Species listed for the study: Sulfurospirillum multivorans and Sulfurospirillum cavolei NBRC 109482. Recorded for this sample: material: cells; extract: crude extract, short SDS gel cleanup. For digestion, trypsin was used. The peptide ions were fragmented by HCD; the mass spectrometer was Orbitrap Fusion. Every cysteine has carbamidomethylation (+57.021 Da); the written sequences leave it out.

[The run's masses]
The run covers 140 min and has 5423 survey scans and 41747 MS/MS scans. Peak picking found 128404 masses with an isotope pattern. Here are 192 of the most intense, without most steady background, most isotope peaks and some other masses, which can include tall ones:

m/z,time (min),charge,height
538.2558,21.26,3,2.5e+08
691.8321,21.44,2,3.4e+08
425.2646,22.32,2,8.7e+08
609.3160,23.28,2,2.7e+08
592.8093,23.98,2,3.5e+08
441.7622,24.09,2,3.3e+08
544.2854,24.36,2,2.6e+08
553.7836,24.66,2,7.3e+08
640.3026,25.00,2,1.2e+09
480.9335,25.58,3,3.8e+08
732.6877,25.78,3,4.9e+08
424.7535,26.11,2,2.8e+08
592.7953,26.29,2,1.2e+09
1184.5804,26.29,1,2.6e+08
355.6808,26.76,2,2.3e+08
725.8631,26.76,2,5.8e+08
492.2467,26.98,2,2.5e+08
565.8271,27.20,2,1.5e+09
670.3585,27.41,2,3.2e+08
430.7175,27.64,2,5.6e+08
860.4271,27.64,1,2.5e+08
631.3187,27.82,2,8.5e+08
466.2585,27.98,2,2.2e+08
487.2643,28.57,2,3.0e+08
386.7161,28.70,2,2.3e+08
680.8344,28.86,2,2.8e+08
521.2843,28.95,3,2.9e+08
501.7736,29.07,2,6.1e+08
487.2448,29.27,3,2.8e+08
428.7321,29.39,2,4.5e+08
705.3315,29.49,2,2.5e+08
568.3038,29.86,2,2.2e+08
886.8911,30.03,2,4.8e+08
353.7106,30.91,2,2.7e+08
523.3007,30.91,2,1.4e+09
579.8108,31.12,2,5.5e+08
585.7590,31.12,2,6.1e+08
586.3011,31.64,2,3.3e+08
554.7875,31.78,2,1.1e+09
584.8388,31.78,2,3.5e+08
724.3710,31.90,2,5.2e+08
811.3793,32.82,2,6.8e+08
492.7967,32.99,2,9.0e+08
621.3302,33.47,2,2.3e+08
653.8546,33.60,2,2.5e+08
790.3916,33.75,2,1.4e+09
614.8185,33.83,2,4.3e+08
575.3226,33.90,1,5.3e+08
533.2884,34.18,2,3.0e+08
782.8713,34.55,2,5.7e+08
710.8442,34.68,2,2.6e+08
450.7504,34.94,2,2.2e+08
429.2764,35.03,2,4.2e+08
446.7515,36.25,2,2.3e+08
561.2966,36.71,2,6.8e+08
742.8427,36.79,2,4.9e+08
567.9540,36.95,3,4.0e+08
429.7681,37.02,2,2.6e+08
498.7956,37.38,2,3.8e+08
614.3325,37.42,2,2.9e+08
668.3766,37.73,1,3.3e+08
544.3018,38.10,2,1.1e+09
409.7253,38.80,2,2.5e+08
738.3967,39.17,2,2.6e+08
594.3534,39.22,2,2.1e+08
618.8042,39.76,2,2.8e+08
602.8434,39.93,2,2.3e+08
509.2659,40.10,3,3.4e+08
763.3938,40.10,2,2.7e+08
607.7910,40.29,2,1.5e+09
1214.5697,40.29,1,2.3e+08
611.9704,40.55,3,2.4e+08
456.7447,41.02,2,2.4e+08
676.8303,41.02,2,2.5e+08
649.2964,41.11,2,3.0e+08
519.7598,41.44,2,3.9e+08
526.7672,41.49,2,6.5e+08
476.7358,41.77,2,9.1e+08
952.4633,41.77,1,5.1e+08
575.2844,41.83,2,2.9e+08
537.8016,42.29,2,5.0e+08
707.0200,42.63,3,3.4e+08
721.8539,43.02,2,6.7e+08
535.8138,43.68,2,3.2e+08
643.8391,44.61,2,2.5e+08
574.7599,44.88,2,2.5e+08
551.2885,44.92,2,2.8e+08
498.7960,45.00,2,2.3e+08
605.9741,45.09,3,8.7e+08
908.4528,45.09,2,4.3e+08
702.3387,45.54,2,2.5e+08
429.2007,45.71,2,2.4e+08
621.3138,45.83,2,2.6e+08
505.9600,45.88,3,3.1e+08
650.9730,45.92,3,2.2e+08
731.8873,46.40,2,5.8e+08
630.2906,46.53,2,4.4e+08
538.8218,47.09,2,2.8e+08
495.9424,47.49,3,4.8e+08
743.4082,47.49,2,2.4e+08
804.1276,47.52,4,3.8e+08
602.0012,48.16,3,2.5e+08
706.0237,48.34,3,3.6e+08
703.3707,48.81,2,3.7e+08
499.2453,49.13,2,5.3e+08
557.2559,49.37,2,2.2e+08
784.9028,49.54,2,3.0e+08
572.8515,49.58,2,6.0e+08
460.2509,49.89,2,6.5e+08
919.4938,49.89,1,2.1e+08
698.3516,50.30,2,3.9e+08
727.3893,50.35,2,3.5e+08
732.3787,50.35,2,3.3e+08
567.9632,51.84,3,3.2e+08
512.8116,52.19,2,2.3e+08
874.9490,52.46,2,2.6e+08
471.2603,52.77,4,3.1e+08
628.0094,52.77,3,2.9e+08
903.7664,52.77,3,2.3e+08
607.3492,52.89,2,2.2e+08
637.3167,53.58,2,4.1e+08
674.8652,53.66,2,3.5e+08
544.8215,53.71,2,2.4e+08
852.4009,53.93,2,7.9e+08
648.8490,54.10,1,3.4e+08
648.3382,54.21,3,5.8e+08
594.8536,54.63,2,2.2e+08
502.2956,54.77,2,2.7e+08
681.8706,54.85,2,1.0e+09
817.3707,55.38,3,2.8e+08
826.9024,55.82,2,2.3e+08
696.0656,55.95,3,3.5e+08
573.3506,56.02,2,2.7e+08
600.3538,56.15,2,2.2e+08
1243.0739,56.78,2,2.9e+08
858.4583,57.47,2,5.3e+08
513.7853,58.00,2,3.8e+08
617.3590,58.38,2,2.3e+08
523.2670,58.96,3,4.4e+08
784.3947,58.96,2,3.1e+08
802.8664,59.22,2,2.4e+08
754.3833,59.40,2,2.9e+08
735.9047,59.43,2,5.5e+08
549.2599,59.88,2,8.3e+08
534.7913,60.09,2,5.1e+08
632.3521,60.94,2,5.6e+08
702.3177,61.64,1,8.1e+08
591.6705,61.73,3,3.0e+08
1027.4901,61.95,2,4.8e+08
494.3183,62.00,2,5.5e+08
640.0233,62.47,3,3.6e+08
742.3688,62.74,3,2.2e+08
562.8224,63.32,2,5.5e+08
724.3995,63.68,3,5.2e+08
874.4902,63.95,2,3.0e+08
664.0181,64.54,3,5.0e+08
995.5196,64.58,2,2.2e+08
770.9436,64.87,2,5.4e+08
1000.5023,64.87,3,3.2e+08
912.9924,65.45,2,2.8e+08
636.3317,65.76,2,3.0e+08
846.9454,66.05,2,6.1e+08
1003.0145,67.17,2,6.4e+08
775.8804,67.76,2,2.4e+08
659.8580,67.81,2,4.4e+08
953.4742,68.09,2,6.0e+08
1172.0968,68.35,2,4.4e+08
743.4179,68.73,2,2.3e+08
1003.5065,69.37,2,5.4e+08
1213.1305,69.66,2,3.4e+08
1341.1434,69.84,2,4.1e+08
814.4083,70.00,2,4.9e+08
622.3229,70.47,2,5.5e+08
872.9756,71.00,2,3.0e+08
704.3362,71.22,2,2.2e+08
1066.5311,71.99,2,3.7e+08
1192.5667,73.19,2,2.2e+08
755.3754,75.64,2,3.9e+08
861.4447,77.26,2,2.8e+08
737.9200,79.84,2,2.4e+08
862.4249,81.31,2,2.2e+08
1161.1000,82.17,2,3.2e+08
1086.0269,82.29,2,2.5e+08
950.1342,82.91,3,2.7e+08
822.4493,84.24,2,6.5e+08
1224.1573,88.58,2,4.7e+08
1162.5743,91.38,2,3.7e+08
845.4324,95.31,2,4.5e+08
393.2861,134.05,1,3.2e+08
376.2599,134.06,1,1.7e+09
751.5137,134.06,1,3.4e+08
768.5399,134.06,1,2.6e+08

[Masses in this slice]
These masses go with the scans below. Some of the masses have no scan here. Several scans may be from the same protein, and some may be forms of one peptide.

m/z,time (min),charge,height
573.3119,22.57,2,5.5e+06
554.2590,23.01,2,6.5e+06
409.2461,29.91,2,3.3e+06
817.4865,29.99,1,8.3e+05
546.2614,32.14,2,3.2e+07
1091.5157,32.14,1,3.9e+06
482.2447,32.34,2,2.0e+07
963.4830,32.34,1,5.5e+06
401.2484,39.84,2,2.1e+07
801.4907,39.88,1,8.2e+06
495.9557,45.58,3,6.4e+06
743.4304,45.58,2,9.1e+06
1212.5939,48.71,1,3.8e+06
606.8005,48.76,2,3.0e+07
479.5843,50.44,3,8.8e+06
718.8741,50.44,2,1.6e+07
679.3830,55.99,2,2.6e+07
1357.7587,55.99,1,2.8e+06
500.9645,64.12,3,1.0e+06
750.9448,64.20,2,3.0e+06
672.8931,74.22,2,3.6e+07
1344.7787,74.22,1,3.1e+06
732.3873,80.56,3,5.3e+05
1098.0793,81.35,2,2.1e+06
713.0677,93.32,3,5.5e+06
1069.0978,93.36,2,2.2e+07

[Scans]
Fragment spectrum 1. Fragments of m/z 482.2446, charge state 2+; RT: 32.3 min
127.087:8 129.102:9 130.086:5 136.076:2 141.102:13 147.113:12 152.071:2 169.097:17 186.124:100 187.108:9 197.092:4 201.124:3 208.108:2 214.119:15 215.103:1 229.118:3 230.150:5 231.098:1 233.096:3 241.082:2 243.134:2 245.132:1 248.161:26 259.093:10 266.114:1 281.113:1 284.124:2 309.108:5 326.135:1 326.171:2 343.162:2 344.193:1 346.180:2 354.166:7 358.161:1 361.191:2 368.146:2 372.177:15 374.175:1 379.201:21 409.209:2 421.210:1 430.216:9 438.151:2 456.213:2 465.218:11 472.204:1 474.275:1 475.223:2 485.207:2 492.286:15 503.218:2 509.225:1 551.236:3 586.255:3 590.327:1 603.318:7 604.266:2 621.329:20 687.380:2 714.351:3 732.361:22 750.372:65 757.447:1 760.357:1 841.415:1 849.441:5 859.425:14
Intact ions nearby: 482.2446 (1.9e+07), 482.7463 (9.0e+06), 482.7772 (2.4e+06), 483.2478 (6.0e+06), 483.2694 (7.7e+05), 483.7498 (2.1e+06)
Best candidate: NVEELMTK
Match probability: 0.99
Matched peaks:
y1	147.113
y2	248.161
y3	379.201
y4	492.286
y5	621.329
y6	750.372
y7	849.441
b2	214.119
b3	343.162
b4	472.204
y1-H2O	129.102
y1-NH3	130.086
y2-H2O	230.150
y3-H2O	361.191
y4-H2O	474.275
y5-H2O	603.318
y6-H2O	732.361
b2-NH3	197.092
b3-NH3	326.135
a2	186.124
int. VE-CO	201.124
int. VE	229.118
int. EE-CO	231.098
int. MT	233.096
int. EE-H2O	241.082
int. EL	243.134
int. LM	245.132
int. EE	259.093
int. LMT	346.180
int. EEL-H2O	354.166
int. VEE	358.161
int. EEL	372.177
int. ELM	374.175
int. ELMT	475.223
int. EELM	503.218

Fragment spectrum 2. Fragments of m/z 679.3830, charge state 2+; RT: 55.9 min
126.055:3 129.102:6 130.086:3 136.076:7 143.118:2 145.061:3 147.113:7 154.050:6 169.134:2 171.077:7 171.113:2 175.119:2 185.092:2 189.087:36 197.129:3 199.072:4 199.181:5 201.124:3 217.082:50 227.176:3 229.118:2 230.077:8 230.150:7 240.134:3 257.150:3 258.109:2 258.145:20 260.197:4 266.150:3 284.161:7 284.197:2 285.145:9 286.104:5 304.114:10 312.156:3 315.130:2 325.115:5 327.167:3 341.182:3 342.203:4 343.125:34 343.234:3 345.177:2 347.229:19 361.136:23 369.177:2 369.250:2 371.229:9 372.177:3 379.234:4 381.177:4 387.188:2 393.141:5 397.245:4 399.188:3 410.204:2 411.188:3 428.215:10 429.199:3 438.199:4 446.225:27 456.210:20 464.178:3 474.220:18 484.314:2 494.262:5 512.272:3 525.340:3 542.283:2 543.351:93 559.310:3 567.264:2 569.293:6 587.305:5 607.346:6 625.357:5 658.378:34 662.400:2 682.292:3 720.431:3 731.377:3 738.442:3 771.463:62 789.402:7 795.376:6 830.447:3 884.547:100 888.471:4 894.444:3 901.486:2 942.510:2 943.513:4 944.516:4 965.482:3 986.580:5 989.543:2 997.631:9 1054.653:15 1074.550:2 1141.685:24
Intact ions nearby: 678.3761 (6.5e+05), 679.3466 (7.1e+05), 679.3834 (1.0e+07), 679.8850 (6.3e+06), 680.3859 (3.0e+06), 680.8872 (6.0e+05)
Best candidate: SESGIIIDPVSIK
Match probability: 0.99
Matched peaks:
y1	147.113
y2	260.197
y3	347.229
y5	543.351
y6	658.378
y7	771.463
y8	884.547
y9	997.631
y10	1054.653
y11	1141.685
b2	217.082
b3	304.114
b4	361.136
b5	474.220
b6	587.305
y1-H2O	129.102
y1-NH3	130.086
y5-H2O	525.340
b2-H2O	199.072
b3-H2O	286.104
b4-H2O	343.125
b5-H2O	456.210
b6-H2O	569.293
a2	189.087
a5	446.225
a6	559.310
int. GI-CO	143.118
int. SG	145.061
int. PV-CO	169.134
int. GI	171.113
int. PV	197.129
int. II-CO	199.181
int. SI	201.124
int. II	227.176
int. ID	229.118
int. SGI-H2O	240.134
int. SGI	258.145
int. PVS-H2O	266.150
int. PVS	284.161
int. GII	284.197
int. DPV	312.156
int. IID	342.203
int. SGII	371.229
int. ESGI	387.188
int. PVSI	397.245
int. DPVS	399.188

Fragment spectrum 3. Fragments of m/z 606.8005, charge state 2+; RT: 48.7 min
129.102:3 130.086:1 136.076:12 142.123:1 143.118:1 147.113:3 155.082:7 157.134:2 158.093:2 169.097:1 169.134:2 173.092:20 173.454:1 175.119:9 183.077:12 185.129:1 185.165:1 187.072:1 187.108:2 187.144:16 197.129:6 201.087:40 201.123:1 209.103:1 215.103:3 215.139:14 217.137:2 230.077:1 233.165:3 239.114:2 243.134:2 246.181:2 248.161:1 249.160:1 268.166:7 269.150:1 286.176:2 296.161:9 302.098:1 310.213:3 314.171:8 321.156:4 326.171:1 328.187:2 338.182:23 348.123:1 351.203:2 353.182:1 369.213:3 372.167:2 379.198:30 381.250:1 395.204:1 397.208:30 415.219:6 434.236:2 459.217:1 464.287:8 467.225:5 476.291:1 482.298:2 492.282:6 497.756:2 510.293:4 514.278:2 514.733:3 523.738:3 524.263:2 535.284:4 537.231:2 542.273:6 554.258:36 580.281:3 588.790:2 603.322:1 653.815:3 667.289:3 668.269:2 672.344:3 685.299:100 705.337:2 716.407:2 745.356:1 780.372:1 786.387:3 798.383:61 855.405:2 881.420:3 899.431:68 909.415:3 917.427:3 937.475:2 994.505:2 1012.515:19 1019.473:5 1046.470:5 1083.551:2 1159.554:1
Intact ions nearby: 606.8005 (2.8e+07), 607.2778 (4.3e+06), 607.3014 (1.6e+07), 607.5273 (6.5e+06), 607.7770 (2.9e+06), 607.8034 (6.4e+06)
Best candidate: EALTIMSEYR
Match probability: 0.99
Matched peaks:
y1	175.119
y2	338.182
y3	467.225
y4	554.258
y5	685.299
y6	798.383
y7	899.431
y8	1012.515
y9	1083.551
b2	201.087
b3	314.171
b4	415.219
y1-NH3	158.093
y2-NH3	321.156
y4-NH3	537.231
y5-H2O	667.289
y5-NH3	668.269
y6-H2O	780.372
y7-H2O	881.420
y8-H2O	994.505
y8-H2O²⁺	497.756
b2-H2O	183.077
b3-H2O	296.161
b4-H2O	397.208
b5-H2O	510.293
a2	173.092
a3	286.176
int. AL-CO	157.134
int. AL	185.129
int. LT-CO	187.144
int. LT-H2O	197.129
int. LT	215.139
int. MSE	348.123
imm Y	136.076

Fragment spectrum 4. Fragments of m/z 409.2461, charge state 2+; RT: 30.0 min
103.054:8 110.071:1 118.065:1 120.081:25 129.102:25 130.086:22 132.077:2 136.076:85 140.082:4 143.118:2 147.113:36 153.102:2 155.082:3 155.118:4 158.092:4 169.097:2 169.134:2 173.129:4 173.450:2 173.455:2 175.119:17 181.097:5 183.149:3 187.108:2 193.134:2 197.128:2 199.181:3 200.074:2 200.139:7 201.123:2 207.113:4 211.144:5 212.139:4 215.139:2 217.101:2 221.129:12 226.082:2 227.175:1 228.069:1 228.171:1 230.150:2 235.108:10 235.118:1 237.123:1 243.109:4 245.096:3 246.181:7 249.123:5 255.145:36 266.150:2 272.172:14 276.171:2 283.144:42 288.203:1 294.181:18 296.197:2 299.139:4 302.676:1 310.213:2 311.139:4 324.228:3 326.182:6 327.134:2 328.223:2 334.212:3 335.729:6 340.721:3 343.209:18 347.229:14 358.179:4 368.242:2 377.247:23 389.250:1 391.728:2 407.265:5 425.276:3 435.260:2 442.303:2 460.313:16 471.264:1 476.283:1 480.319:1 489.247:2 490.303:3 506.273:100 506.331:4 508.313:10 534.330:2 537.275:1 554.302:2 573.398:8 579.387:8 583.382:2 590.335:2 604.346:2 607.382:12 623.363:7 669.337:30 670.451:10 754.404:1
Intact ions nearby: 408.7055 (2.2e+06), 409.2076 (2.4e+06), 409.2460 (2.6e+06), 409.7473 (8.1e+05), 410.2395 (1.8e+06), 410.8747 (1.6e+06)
Best candidate: M[Oxidation]PLITVK
Match probability: 0.99
Matched peaks:
y1	147.113
y2	246.181
y3	347.229
y4	460.313
y5	573.398
y6	670.451
y6²⁺	335.729
b2	245.096
b3	358.179
b4	471.264
y1-H2O	129.102
y1-NH3	130.086
y2-H2O	228.171
y4-H2O	442.303
b2-CH4SO	181.097
b3-CH4SO	294.181
b4-CH4SO	407.265
b5-CH4SO	508.313
b5-H2O	554.302
b6-CH4SO	607.382
a2	217.101
precursor-CH4SO²⁺	377.247

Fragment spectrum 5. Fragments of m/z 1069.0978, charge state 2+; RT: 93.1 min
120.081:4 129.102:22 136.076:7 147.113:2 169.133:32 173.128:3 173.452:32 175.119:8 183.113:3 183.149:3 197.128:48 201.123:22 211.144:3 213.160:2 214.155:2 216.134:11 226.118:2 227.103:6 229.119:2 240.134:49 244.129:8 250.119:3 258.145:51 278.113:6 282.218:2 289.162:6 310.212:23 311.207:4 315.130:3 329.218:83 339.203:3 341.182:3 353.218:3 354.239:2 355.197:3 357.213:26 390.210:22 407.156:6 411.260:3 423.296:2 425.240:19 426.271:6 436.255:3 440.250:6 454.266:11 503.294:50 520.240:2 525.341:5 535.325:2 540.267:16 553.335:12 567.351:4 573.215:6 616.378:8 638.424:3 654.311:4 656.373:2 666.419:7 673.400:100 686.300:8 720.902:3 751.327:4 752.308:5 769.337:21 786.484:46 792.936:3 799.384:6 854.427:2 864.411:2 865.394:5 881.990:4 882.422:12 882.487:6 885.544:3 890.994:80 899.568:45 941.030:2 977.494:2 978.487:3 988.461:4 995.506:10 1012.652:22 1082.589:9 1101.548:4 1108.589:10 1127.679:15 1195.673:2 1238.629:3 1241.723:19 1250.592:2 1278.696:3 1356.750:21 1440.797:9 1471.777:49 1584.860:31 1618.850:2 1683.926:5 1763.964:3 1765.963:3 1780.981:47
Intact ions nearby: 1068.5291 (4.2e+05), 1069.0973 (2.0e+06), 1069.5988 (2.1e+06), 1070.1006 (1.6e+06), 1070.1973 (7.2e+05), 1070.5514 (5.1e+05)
Best candidate: ISGVPVIDDNDILIGILTNR
Match probability: 0.99
Matched peaks:
y1	175.119
y2	289.162
y3	390.210
y4	503.294
y5	616.378
y6	673.400
y7	786.484
y8	899.568
y9	1012.652
y10	1127.679
y11	1241.723
y12	1356.750
y13	1471.777
y14	1584.860
y14²⁺	792.936
y15	1683.926
y16	1780.981
y16²⁺	890.994
b2	201.123
b3	258.145
b4	357.213
b5	454.266
b6	553.335
b7	666.419
b12	1238.629
y6-NH3	656.373
y16-NH3	1763.964
y16-H2O²⁺	881.990
y16-NH3²⁺	882.487
b2-H2O	183.113
b3-H2O	240.134
b4-H2O	339.203
b5-H2O	436.255
b6-H2O	535.325
a2	173.128
a4	329.218
a5	426.271
a6	525.341
a7	638.424
int. VP-CO	169.133
int. VP	197.128
int. VI	213.160
int. SGV-H2O	226.118
int. ID	229.119
int. SGV	244.129
int. PVI	310.212
int. SGVP	341.182
int. GVPV	353.218
int. PVID	425.240
int. PVIDD	540.267
int. PVIDDN	654.311

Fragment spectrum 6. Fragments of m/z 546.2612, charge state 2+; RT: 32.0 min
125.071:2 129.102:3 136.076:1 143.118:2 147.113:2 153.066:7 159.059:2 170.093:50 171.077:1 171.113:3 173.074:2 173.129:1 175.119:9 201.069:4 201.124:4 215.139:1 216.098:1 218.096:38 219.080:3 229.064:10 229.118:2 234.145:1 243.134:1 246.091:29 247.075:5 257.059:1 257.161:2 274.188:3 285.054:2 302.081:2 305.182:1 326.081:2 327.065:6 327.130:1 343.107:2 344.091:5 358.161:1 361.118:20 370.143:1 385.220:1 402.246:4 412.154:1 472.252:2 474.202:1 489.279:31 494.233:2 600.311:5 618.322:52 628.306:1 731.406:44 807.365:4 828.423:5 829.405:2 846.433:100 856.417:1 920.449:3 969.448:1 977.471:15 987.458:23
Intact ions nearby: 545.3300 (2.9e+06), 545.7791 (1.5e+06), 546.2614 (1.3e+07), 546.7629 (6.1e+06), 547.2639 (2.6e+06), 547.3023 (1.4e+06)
Best candidate: NMDIESQVR
Match probability: 0.99
Matched peaks:
y1	175.119
y2	274.188
y3	402.246
y4	489.279
y5	618.322
y6	731.406
y7	846.433
y8	977.471
b2	246.091
b3	361.118
b4	474.202
y2-NH3	257.161
y3-NH3	385.220
y4-NH3	472.252
y5-H2O	600.311
y7-H2O	828.423
y7-NH3	829.405
b2-NH3	229.064
b3-H2O	343.107
b3-NH3	344.091
a2	218.096
int. DI-CO	201.124
int. IE-CO	215.139
int. SQ	216.098
int. MD-CO	219.080
int. DI	229.118
int. IE	243.134
int. MD	247.075
int. DIE	358.161

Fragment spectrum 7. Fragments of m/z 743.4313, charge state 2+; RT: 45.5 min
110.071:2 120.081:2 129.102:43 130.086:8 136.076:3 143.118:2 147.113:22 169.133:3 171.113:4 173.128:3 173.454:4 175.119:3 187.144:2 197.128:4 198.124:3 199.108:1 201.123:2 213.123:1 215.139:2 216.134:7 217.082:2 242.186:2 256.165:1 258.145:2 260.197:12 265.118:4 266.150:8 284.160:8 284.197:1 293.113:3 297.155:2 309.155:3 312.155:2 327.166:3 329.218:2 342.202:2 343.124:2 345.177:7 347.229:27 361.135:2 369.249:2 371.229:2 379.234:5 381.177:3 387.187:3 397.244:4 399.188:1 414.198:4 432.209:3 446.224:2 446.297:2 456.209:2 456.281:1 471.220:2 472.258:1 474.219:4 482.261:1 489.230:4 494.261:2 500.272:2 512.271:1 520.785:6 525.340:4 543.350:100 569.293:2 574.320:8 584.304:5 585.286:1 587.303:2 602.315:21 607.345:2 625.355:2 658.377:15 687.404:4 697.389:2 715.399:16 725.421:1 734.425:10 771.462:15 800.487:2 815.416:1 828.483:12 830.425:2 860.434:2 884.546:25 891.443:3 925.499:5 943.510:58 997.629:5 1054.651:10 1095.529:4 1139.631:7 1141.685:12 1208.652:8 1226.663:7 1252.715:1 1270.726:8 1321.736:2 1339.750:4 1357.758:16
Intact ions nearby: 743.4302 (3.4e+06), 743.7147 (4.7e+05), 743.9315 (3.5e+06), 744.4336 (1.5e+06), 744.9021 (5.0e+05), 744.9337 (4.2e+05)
Against scan 2, this peptide measures about 128.10 Da heavier. Recurring here: that scan's y3, y5, y6, y7, y8, y9, y10 and y11. Moved by the same mass: that scan's b2 to 345.177 (b3 here), b3 to 432.209 (b4 here), b4 to 489.230 (b5 here), b5 to 602.315 (b6 here), b6 to 715.399 (b7 here).
Best candidate: KSESGIIIDPVSIK
Match probability: 0.99
Matched peaks:
y1	147.113
y2	260.197
y3	347.229
y4	446.297
y5	543.350
y6	658.377
y7	771.462
y8	884.546
y9	997.629
y10	1054.651
y11	1141.685
y12	1270.726
y13	1357.758
b2	216.134
b3	345.177
b4	432.209
b5	489.230
b6	602.315
b7	715.399
b8	828.483
b9	943.510
b9²⁺	472.258
b10²⁺	520.785
b11	1139.631
b12	1226.663
b13	1339.750
y1-H2O	129.102
y1-NH3	130.086
y2-H2O	242.186
y3-H2O	329.218
y5-H2O	525.340
y12-H2O	1252.715
b2-H2O	198.124
b2-NH3	199.108
b3-H2O	327.166
b4-H2O	414.198
b5-H2O	471.220
b6-H2O	584.304
b6-NH3	585.286
b7-H2O	697.389
b9-H2O	925.499
b10-NH3²⁺	512.271
b12-H2O	1208.652
b13-H2O	1321.736
a6	574.320
a7	687.404
a8	800.487
precursor-H2O²⁺	734.425
int. GI-CO	143.118
int. PV-CO	169.133
int. GI	171.113
int. SI-CO	173.128
int. PV	197.128
int. SI	201.123
int. SE	217.082
int. SGI	258.145
int. PVS-H2O	266.150
int. PVS	284.160
int. GII	284.197
int. DPV	312.155
int. IID	342.202
int. SESG	361.135
int. SGII	371.229
int. ESGI	387.187
int. PVSI	397.244
int. DPVS	399.188

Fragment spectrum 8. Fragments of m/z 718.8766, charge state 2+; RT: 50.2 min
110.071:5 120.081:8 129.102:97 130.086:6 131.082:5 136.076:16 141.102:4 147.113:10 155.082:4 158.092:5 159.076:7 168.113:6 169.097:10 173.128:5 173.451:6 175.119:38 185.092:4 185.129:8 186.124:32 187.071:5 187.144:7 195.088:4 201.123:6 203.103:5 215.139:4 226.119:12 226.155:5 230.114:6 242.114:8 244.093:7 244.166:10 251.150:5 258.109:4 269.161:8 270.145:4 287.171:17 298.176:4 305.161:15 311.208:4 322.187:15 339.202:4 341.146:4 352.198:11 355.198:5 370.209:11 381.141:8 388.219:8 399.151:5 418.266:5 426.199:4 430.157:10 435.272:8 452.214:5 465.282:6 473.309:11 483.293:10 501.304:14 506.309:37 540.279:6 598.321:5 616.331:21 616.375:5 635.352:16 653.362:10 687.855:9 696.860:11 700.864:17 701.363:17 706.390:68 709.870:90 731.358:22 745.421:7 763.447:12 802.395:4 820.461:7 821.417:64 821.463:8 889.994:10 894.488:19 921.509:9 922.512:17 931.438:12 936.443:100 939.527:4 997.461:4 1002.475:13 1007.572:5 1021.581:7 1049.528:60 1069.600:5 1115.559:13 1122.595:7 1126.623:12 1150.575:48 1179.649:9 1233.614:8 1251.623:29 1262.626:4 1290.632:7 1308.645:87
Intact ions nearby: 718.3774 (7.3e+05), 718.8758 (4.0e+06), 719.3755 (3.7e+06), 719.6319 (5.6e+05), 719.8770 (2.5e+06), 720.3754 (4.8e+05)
Best candidate: KGTTLDDAEAIFR
Match probability: 0.99
Matched peaks:
y1	175.119
y2	322.187
y3	435.272
y4	506.309
y5	635.352
y6	706.390
y7	821.417
y8	936.443
y9	1049.528
y10	1150.575
y11	1251.623
y12	1308.645
b2	186.124
b3	287.171
b4	388.219
b5	501.304
b6	616.331
b7	731.358
b8	802.395
b9	931.438
b10	1002.475
b11	1115.559
b12	1262.626
y1-NH3	158.092
y2-NH3	305.161
y11-H2O	1233.614
y12-H2O	1290.632
b2-H2O	168.113
b2-NH3	169.097
b3-H2O	269.161
b3-NH3	270.145
b4-H2O	370.209
b5-H2O	483.293
b6-H2O	598.321
a5	473.309
precursor-H2O²⁺	709.870
int. GT-CO	131.082
int. GT	159.076
int. TT-H2O	185.092
int. AI	185.129
int. DA	187.071
int. TL-CO	187.144
int. TT	203.103
int. TL	215.139
imm F	120.081

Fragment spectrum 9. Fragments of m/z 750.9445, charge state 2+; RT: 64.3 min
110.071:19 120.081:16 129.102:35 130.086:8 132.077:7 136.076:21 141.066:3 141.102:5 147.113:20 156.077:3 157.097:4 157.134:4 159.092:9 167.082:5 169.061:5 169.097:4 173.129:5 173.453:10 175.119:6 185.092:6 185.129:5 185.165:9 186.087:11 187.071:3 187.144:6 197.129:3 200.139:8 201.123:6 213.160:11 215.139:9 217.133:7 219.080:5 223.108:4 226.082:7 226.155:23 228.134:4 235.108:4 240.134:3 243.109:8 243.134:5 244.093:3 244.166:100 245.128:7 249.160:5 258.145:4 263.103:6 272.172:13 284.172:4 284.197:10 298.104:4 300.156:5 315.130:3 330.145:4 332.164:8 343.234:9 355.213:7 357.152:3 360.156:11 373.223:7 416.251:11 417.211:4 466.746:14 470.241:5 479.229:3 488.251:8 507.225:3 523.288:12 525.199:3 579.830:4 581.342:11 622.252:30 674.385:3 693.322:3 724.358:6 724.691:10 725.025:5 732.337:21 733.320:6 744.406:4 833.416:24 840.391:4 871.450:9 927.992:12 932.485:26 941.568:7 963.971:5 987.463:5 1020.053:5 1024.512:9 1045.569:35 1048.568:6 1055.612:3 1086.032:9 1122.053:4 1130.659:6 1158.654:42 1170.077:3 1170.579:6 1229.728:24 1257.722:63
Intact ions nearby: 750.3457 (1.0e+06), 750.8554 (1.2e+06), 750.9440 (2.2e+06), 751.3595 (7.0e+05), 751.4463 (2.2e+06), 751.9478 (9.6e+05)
Best candidate: RALTFEDVLLVPK
Match probability: 0.99
Matched peaks:
y1	147.113
y2	244.166
y3	343.234
b7	833.416
b7²⁺	417.211
b8	932.485
b8²⁺	466.746
b9	1045.569
b9²⁺	523.288
b10	1158.654
b10²⁺	579.830
b11	1257.722
y1-H2O	129.102
y1-NH3	130.086
y2-H2O	226.155
a10	1130.659
a11	1229.728
imm F	120.081

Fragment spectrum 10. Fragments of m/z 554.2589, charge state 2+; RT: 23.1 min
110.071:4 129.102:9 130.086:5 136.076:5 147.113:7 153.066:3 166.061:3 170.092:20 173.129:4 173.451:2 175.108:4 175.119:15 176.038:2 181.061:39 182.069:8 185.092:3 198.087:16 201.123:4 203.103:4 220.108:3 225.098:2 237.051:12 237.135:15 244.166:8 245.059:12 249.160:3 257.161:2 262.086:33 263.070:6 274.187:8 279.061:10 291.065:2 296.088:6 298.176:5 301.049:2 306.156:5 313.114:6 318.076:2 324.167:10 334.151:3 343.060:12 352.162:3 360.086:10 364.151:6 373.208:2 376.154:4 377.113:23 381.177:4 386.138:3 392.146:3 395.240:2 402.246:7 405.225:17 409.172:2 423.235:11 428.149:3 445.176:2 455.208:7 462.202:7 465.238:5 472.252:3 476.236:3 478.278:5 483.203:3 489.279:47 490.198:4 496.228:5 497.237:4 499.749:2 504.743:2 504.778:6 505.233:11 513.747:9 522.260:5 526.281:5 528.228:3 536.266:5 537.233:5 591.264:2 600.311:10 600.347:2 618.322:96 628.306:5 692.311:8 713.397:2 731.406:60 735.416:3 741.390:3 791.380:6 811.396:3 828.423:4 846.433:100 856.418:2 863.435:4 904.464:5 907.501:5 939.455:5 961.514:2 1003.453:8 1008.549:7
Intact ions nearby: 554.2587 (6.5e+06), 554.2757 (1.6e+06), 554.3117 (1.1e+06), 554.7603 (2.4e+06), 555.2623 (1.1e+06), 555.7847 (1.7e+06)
Against scan 6, the neutral mass is about 16.00 Da heavier. Shared peaks include that scan's y1, y2, y3, y4, y5, y6 and y7. Shifted by that mass: that scan's b2 to 262.086, b3 to 377.113, b4 to 490.198.
Best candidate: NM[Oxidation]DIESQVR
Match probability: 0.99
Matched peaks:
y1	175.119
y2	274.187
y3	402.246
y4	489.279
y5	618.322
y6	731.406
y7	846.433
y8²⁺	497.237
b2	262.086
b3	377.113
b4	490.198
y2-NH3	257.161
y4-NH3	472.252
y5-H2O	600.311
y6-H2O	713.397
y7-H2O	828.423
y8-CH4SO²⁺	465.238
b2-CH4SO	198.087
b2-NH3	245.059
b3-CH4SO	313.114
b3-NH3	360.086
a4	462.202
precursor-CH4SO²⁺	522.260
int. M[Oxidation]D	263.070
int. M[Oxidation]DI	376.154

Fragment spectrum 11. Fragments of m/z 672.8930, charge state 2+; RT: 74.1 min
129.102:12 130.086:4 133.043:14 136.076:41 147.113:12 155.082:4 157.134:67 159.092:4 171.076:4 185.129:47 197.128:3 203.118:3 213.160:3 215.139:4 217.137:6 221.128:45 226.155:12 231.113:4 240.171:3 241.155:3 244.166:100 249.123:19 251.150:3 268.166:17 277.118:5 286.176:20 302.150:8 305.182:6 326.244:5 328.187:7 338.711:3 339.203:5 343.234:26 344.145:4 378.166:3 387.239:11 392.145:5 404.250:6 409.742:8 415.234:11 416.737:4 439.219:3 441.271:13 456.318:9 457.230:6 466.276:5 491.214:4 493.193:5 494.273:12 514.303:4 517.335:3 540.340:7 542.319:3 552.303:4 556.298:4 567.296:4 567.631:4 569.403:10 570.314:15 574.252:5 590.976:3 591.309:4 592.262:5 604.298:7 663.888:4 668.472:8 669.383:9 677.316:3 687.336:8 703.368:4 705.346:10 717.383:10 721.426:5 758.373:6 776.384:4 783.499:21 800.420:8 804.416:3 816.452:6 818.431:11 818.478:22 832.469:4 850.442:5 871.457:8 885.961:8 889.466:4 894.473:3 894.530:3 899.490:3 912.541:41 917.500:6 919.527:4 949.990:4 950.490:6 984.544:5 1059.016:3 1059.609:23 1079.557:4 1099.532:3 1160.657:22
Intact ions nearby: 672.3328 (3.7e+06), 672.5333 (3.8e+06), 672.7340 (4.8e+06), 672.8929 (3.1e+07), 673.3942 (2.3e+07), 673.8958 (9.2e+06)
Relative to scan 9, the neutral mass is about 156.10 Da lighter. The peaks in common include that scan's y1, y2 and y3. Shifted by that mass: that scan's b7 to 677.316 (b6 here), b8 to 776.384 (b7 here), b9 to 889.466 (b8 here).
Best candidate: ALTFEDVLLVPK
Match probability: 0.99
Matched peaks:
y1	147.113
y2	244.166
y3	343.234
y4	456.318
y5	569.403
y6	668.472
y7	783.499
y8	912.541
y9	1059.609
y10	1160.657
b2	185.129
b3	286.176
b6	677.316
b7	776.384
b8	889.466
y1-H2O	129.102
y1-NH3	130.086
y2-H2O	226.155
y8-H2O	894.530
b3-H2O	268.166
b4-H2O	415.234
b7-H2O	758.373
b8-H2O	871.457
b9-H2O	984.544
a2	157.134
precursor-H2O²⁺	663.888
int. VP	197.128
int. VL	213.160
int. LT	215.139
int. TF-CO	221.128
int. TF-H2O	231.113
int. TF	249.123
int. FE	277.118
int. VLL	326.244
int. DVL	328.187
int. EDV	344.145
int. TFE	378.166
int. FED	392.145
int. DVLL	441.271
int. EDVL	457.230
int. FEDV	491.214
int. TFED	493.193
Probable co-eluting peptide: DKLHPLQVSWMVHGAAQCGYCTPGFIVSAK, 5+, precursor 672.33. Ions: y3 305.182, y4 404.250, b4 494.273, y5 517.335, y7 721.426, y8 818.478, b7 832.469, y9 919.527, y10 1079.557

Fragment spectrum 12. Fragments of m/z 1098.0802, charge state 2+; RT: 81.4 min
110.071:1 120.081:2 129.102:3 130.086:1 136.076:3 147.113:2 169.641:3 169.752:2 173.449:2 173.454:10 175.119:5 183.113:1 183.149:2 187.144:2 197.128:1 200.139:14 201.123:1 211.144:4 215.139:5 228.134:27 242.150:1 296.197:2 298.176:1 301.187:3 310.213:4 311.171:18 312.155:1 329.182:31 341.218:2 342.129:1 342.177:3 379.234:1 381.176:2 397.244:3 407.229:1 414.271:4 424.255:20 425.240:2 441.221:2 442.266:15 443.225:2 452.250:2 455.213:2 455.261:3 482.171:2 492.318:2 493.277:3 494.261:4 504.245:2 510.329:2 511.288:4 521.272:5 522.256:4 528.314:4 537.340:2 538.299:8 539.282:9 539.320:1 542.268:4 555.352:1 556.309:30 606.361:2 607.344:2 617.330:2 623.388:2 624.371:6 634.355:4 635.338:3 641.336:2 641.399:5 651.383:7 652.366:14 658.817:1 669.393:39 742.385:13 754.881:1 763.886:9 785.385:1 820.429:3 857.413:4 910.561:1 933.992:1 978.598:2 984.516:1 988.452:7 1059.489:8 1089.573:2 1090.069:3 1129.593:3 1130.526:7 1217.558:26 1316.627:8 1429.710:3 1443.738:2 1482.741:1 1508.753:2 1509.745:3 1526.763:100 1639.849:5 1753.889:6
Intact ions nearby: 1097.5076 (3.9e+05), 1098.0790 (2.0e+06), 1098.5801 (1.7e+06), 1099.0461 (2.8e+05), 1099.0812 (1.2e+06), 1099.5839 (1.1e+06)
Best candidate: NITLNIPLVSAAMDTVTEHR
Match probability: 0.99
Matched peaks:
y1	175.119
y3	441.221
y4	542.268
y5	641.336
y6	742.385
y7	857.413
y8	988.452
y9	1059.489
y10	1130.526
y11	1217.558
y12	1316.627
y12²⁺	658.817
y13	1429.710
y14	1526.763
y14²⁺	763.886
y15	1639.849
y15²⁺	820.429
y16	1753.889
y17²⁺	933.992
y18²⁺	984.516
b2	228.134
b3	329.182
b4	442.266
b5	556.309
b6	669.393
b9	978.598
y14-H2O	1508.753
y14-NH3	1509.745
y14-H2O²⁺	754.881
b3-H2O	311.171
b3-NH3	312.155
b4-H2O	424.255
b4-NH3	425.240
b5-H2O	538.299
b5-NH3	539.282
b6-H2O	651.383
b6-NH3	652.366
a2	200.139
a3	301.187
a4	414.271
a5	528.314
a6	641.399
precursor-NH3²⁺	1089.573
int. TV-H2O	183.113
int. IP-CO	183.149
int. IT-CO	187.144
int. IT-H2O	197.128
int. TV	201.123
int. IP	211.144
int. IT	215.139
int. PLV	310.213
int. LNI	341.218
int. PLVS	397.244
int. PLVSAA	539.320
imm H	110.071
precursor-NH3²⁺ isotope	1090.069

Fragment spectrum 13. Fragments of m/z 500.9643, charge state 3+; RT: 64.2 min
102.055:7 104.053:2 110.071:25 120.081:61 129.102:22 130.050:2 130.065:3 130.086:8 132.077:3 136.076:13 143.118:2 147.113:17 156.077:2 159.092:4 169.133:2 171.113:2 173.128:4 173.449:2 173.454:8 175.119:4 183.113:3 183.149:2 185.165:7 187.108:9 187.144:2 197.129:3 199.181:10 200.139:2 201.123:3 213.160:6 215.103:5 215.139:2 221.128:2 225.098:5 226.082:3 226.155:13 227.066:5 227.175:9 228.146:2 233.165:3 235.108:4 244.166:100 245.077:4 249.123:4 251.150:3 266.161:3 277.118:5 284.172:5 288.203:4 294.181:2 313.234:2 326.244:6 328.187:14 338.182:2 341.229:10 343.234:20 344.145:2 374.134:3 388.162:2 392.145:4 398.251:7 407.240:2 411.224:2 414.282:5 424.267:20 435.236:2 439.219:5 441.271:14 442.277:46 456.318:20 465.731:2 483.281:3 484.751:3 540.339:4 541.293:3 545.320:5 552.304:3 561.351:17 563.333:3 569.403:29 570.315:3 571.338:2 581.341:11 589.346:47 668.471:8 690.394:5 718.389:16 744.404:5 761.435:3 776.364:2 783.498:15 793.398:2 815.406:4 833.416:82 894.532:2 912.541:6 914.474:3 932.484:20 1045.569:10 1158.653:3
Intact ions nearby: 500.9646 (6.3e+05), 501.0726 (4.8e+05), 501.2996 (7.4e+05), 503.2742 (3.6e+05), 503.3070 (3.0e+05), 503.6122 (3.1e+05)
Same neutral mass as scan 9, at another charge and at about the same time. Recurring here: that scan's b7, b8, b9, b10, y1, y2 and y3.
Best candidate: RALTFEDVLLVPK
Match probability: 0.99
Matched peaks:
y1	147.113
y2	244.166
y3	343.234
y4	456.318
y5	569.403
y6	668.471
y7	783.498
y8	912.541
b2	228.146
b3	341.229
b4	442.277
b5	589.346
b6	718.389
b7	833.416
b8	932.484
b9	1045.569
b10	1158.653
y1-H2O	129.102
y1-NH3	130.086
y2-H2O	226.155
y8-H2O	894.532
b4-H2O	424.267
b5-H2O	571.338
b7-H2O	815.406
b8-H2O	914.474
a3	313.234
a4	414.282
a5	561.351
a6	690.394
int. VP-CO	169.133
int. VL-CO	185.165
int. DV-CO	187.108
int. LT-CO	187.144
int. VP	197.129
int. LL-CO	199.181
int. VL	213.160
int. DV	215.103
int. LT	215.139
int. TF-CO	221.128
int. ED-H2O	227.066
int. LL	227.175
int. ED	245.077
int. TF	249.123
int. FE	277.118
int. VLL	326.244
int. DVL	328.187
int. EDV	344.145
int. FED-H2O	374.134
int. FED	392.145
int. DVLL	441.271
imm E	102.055
imm F	120.081

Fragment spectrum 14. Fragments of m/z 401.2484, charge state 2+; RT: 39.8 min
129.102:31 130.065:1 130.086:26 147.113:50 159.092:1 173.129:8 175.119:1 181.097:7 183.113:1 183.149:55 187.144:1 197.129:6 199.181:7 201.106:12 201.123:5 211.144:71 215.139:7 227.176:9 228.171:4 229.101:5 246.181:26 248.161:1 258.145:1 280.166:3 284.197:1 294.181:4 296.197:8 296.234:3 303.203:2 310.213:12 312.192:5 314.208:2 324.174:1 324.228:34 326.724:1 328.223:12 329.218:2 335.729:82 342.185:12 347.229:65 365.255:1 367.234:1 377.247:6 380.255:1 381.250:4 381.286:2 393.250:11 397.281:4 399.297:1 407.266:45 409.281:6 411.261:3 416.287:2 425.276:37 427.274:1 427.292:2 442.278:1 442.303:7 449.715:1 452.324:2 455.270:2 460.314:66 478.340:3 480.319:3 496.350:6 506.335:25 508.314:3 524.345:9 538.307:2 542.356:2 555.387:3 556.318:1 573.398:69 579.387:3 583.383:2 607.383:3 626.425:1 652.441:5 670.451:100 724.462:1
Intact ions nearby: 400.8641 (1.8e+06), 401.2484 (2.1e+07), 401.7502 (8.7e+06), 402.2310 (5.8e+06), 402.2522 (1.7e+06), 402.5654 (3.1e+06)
Against scan 4, this peptide measures about 16.00 Da lighter. Shared peaks include that scan's y1, y2, y3, y4, y5, y6 and y6²⁺. Shifted by that mass: that scan's b2 to 229.101, b3 to 342.185, b4 to 455.270.
Best candidate: MPLITVK
Match probability: 0.99
Matched peaks:
y1	147.113
y2	246.181
y3	347.229
y4	460.314
y5	573.398
y6	670.451
y6²⁺	335.729
b2	229.101
b3	342.185
b4	455.270
b5	556.318
y1-H2O	129.102
y1-NH3	130.086
y2-H2O	228.171
y3-H2O	329.218
y4-H2O	442.303
y5-H2O	555.387
y6-H2O	652.441
y6-H2O²⁺	326.724
b3-H2O	324.174
b5-H2O	538.307
a2	201.106
a4	427.274
int. TV-CO	173.129
int. TV-H2O	183.113
int. PL-CO	183.149
int. IT-CO	187.144
int. IT-H2O	197.129
int. LI-CO	199.181
int. TV	201.123
int. PL	211.144
int. IT	215.139
int. LI	227.176
int. ITV-H2O	296.197
int. LIT-H2O	310.213
int. ITV	314.208
int. PLI	324.228
int. LIT	328.223
int. PLIT	425.276
int. LITV	427.292
int. PLITV	524.345

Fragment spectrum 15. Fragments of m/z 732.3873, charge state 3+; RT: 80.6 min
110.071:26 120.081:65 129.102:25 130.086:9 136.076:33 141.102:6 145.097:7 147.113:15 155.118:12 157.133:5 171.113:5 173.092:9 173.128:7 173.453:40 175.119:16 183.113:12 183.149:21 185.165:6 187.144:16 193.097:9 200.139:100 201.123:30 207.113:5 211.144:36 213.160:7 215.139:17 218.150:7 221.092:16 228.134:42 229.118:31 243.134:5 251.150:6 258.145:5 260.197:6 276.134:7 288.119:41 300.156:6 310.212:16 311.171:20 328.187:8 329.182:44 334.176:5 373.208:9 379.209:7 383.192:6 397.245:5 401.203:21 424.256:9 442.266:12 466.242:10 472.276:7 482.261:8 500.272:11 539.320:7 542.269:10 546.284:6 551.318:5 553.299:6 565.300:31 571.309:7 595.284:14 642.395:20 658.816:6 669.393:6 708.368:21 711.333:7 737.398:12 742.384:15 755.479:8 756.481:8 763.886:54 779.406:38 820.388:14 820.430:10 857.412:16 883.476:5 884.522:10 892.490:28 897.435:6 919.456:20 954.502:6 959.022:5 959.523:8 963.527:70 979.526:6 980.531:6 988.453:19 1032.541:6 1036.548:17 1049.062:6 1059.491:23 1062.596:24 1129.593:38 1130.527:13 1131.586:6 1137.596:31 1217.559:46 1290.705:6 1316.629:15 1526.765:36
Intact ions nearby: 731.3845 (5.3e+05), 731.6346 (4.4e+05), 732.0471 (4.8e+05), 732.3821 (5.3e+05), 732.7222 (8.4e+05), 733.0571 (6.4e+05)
The same neutral mass as scan 12, in a different charge state. Recurring here: that scan's y9, y10, y11, y12, y12²⁺, y14, y14²⁺ and y15²⁺.
Best candidate: NITLNIPLVSAAMDTVTEHR
Match probability: 0.99
Matched peaks:
y1	175.119
y4	542.269
y6	742.384
y7	857.412
y8	988.453
y9	1059.491
y10	1130.527
y11	1217.559
y12	1316.629
y12²⁺	658.816
y14	1526.765
y14²⁺	763.886
y15²⁺	820.430
b2	228.134
b3	329.182
b4	442.266
b6	669.393
y19-NH3²⁺	1032.541
b3-H2O	311.171
b4-H2O	424.256
a2	200.139
int. VSA	258.145
int. PLV	310.212
int. PLVS	397.245
int. PLVSAA	539.320
imm H	110.071
Probable co-eluting peptide: DLVTGELWAYVAK, 2+, precursor 732.89. Ions: y1 147.113, y2 218.150, b2 229.118, b3 328.187, y5 551.318, y6 737.398, y8 979.526, y9 1036.548, y10 1137.596

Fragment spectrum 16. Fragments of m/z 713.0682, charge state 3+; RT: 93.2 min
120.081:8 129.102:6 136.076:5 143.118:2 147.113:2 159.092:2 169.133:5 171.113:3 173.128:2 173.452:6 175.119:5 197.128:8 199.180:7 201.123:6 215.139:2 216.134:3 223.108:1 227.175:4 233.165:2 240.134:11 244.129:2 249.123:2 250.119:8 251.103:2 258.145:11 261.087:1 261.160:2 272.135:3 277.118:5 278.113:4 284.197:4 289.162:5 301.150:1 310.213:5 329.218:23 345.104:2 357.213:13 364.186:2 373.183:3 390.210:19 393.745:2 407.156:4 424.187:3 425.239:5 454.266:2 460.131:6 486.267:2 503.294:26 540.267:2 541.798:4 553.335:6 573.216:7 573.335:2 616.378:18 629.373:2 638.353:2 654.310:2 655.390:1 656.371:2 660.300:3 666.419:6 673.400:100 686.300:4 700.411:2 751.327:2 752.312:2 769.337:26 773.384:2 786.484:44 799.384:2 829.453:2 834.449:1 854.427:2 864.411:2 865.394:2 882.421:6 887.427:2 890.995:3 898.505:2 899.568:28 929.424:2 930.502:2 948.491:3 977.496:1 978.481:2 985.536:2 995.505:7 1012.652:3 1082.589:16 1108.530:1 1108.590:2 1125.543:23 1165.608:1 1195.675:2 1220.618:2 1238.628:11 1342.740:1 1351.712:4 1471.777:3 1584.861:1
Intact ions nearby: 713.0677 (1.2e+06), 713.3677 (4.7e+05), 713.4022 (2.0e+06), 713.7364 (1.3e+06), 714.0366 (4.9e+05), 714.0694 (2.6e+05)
Same neutral mass as scan 5, in a different charge state and at about the same time. Shared peaks include scan 5's y5, y6, y7, y8, y9, y13, y14 and y16²⁺.
Best candidate: ISGVPVIDDNDILIGILTNR
Match probability: 0.99
Matched peaks:
y1	175.119
y2	289.162
y3	390.210
y4	503.294
y5	616.378
y6	673.400
y7	786.484
y7²⁺	393.745
y8	899.568
y9	1012.652
y13	1471.777
y14	1584.861
y16²⁺	890.995
b2	201.123
b3	258.145
b4	357.213
b5	454.266
b6	553.335
b7	666.419
b11	1125.543
b12	1238.628
b13	1351.712
y2-NH3	272.135
y3-NH3	373.183
y4-NH3	486.267
y6-H2O	655.390
y6-NH3	656.371
b3-H2O	240.134
b12-H2O	1220.618
a2	173.128
a4	329.218
int. IG-CO	143.118
int. VP-CO	169.133
int. IG	171.113
int. VP	197.128
int. IL-CO	199.180
int. LT	215.139
int. IL	227.175
int. SGV	244.129
int. LIG	284.197
int. PVI	310.213
int. DDN	345.104
int. PVID	425.239
int. DDND	460.131
int. PVIDD	540.267
int. PVIDDN	654.310
Probable co-eluting peptide: SYLIDLNYDITEAANIGVR, 3+, precursor 714.03. Ions: b2 251.103, b3 364.186, y6 629.373, y7 700.411, y8 829.453, y9 930.502

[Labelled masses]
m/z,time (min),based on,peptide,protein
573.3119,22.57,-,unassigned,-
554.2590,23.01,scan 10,NM[Oxidation]DIESQVR,guaB
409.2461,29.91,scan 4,M[Oxidation]PLITVK,guaB
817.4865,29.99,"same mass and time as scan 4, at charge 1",M[Oxidation]PLITVK,guaB
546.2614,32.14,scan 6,NMDIESQVR,guaB
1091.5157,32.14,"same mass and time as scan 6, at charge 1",NMDIESQVR,guaB
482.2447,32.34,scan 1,NVEELMTK,guaB
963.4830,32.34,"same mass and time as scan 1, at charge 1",NVEELMTK,guaB
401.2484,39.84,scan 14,MPLITVK,guaB
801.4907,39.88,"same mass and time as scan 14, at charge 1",MPLITVK,guaB
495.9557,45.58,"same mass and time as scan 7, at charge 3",KSESGIIIDPVSIK,guaB
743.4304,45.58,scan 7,KSESGIIIDPVSIK,guaB
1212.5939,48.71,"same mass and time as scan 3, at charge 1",EALTIMSEYR,guaB
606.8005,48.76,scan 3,EALTIMSEYR,guaB
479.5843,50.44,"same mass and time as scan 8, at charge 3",KGTTLDDAEAIFR,guaB
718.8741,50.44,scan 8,KGTTLDDAEAIFR,guaB
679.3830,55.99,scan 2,SESGIIIDPVSIK,guaB
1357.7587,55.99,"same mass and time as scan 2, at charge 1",SESGIIIDPVSIK,guaB
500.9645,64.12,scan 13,RALTFEDVLLVPK,guaB
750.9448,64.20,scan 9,RALTFEDVLLVPK,guaB
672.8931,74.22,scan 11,ALTFEDVLLVPK,guaB
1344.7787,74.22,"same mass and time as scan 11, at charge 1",ALTFEDVLLVPK,guaB
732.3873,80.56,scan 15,NITLNIPLVSAAMDTVTEHR,guaB
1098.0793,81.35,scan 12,NITLNIPLVSAAMDTVTEHR,guaB
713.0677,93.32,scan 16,ISGVPVIDDNDILIGILTNR,guaB
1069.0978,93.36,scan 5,ISGVPVIDDNDILIGILTNR,guaB

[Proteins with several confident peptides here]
- Scans 1, 2, 3, 4, 5, 6, 7, 8, 9, 10, 11, 12, 13, 14, 15 and 16: 11 peptides of Inosine-5'-monophosphate dehydrogenase (guaB, A0AA86DYY9). These scans cover residues 6-18, 36-55, 72-80, 87-100, 107-136 and 147-174 of its 482 residues.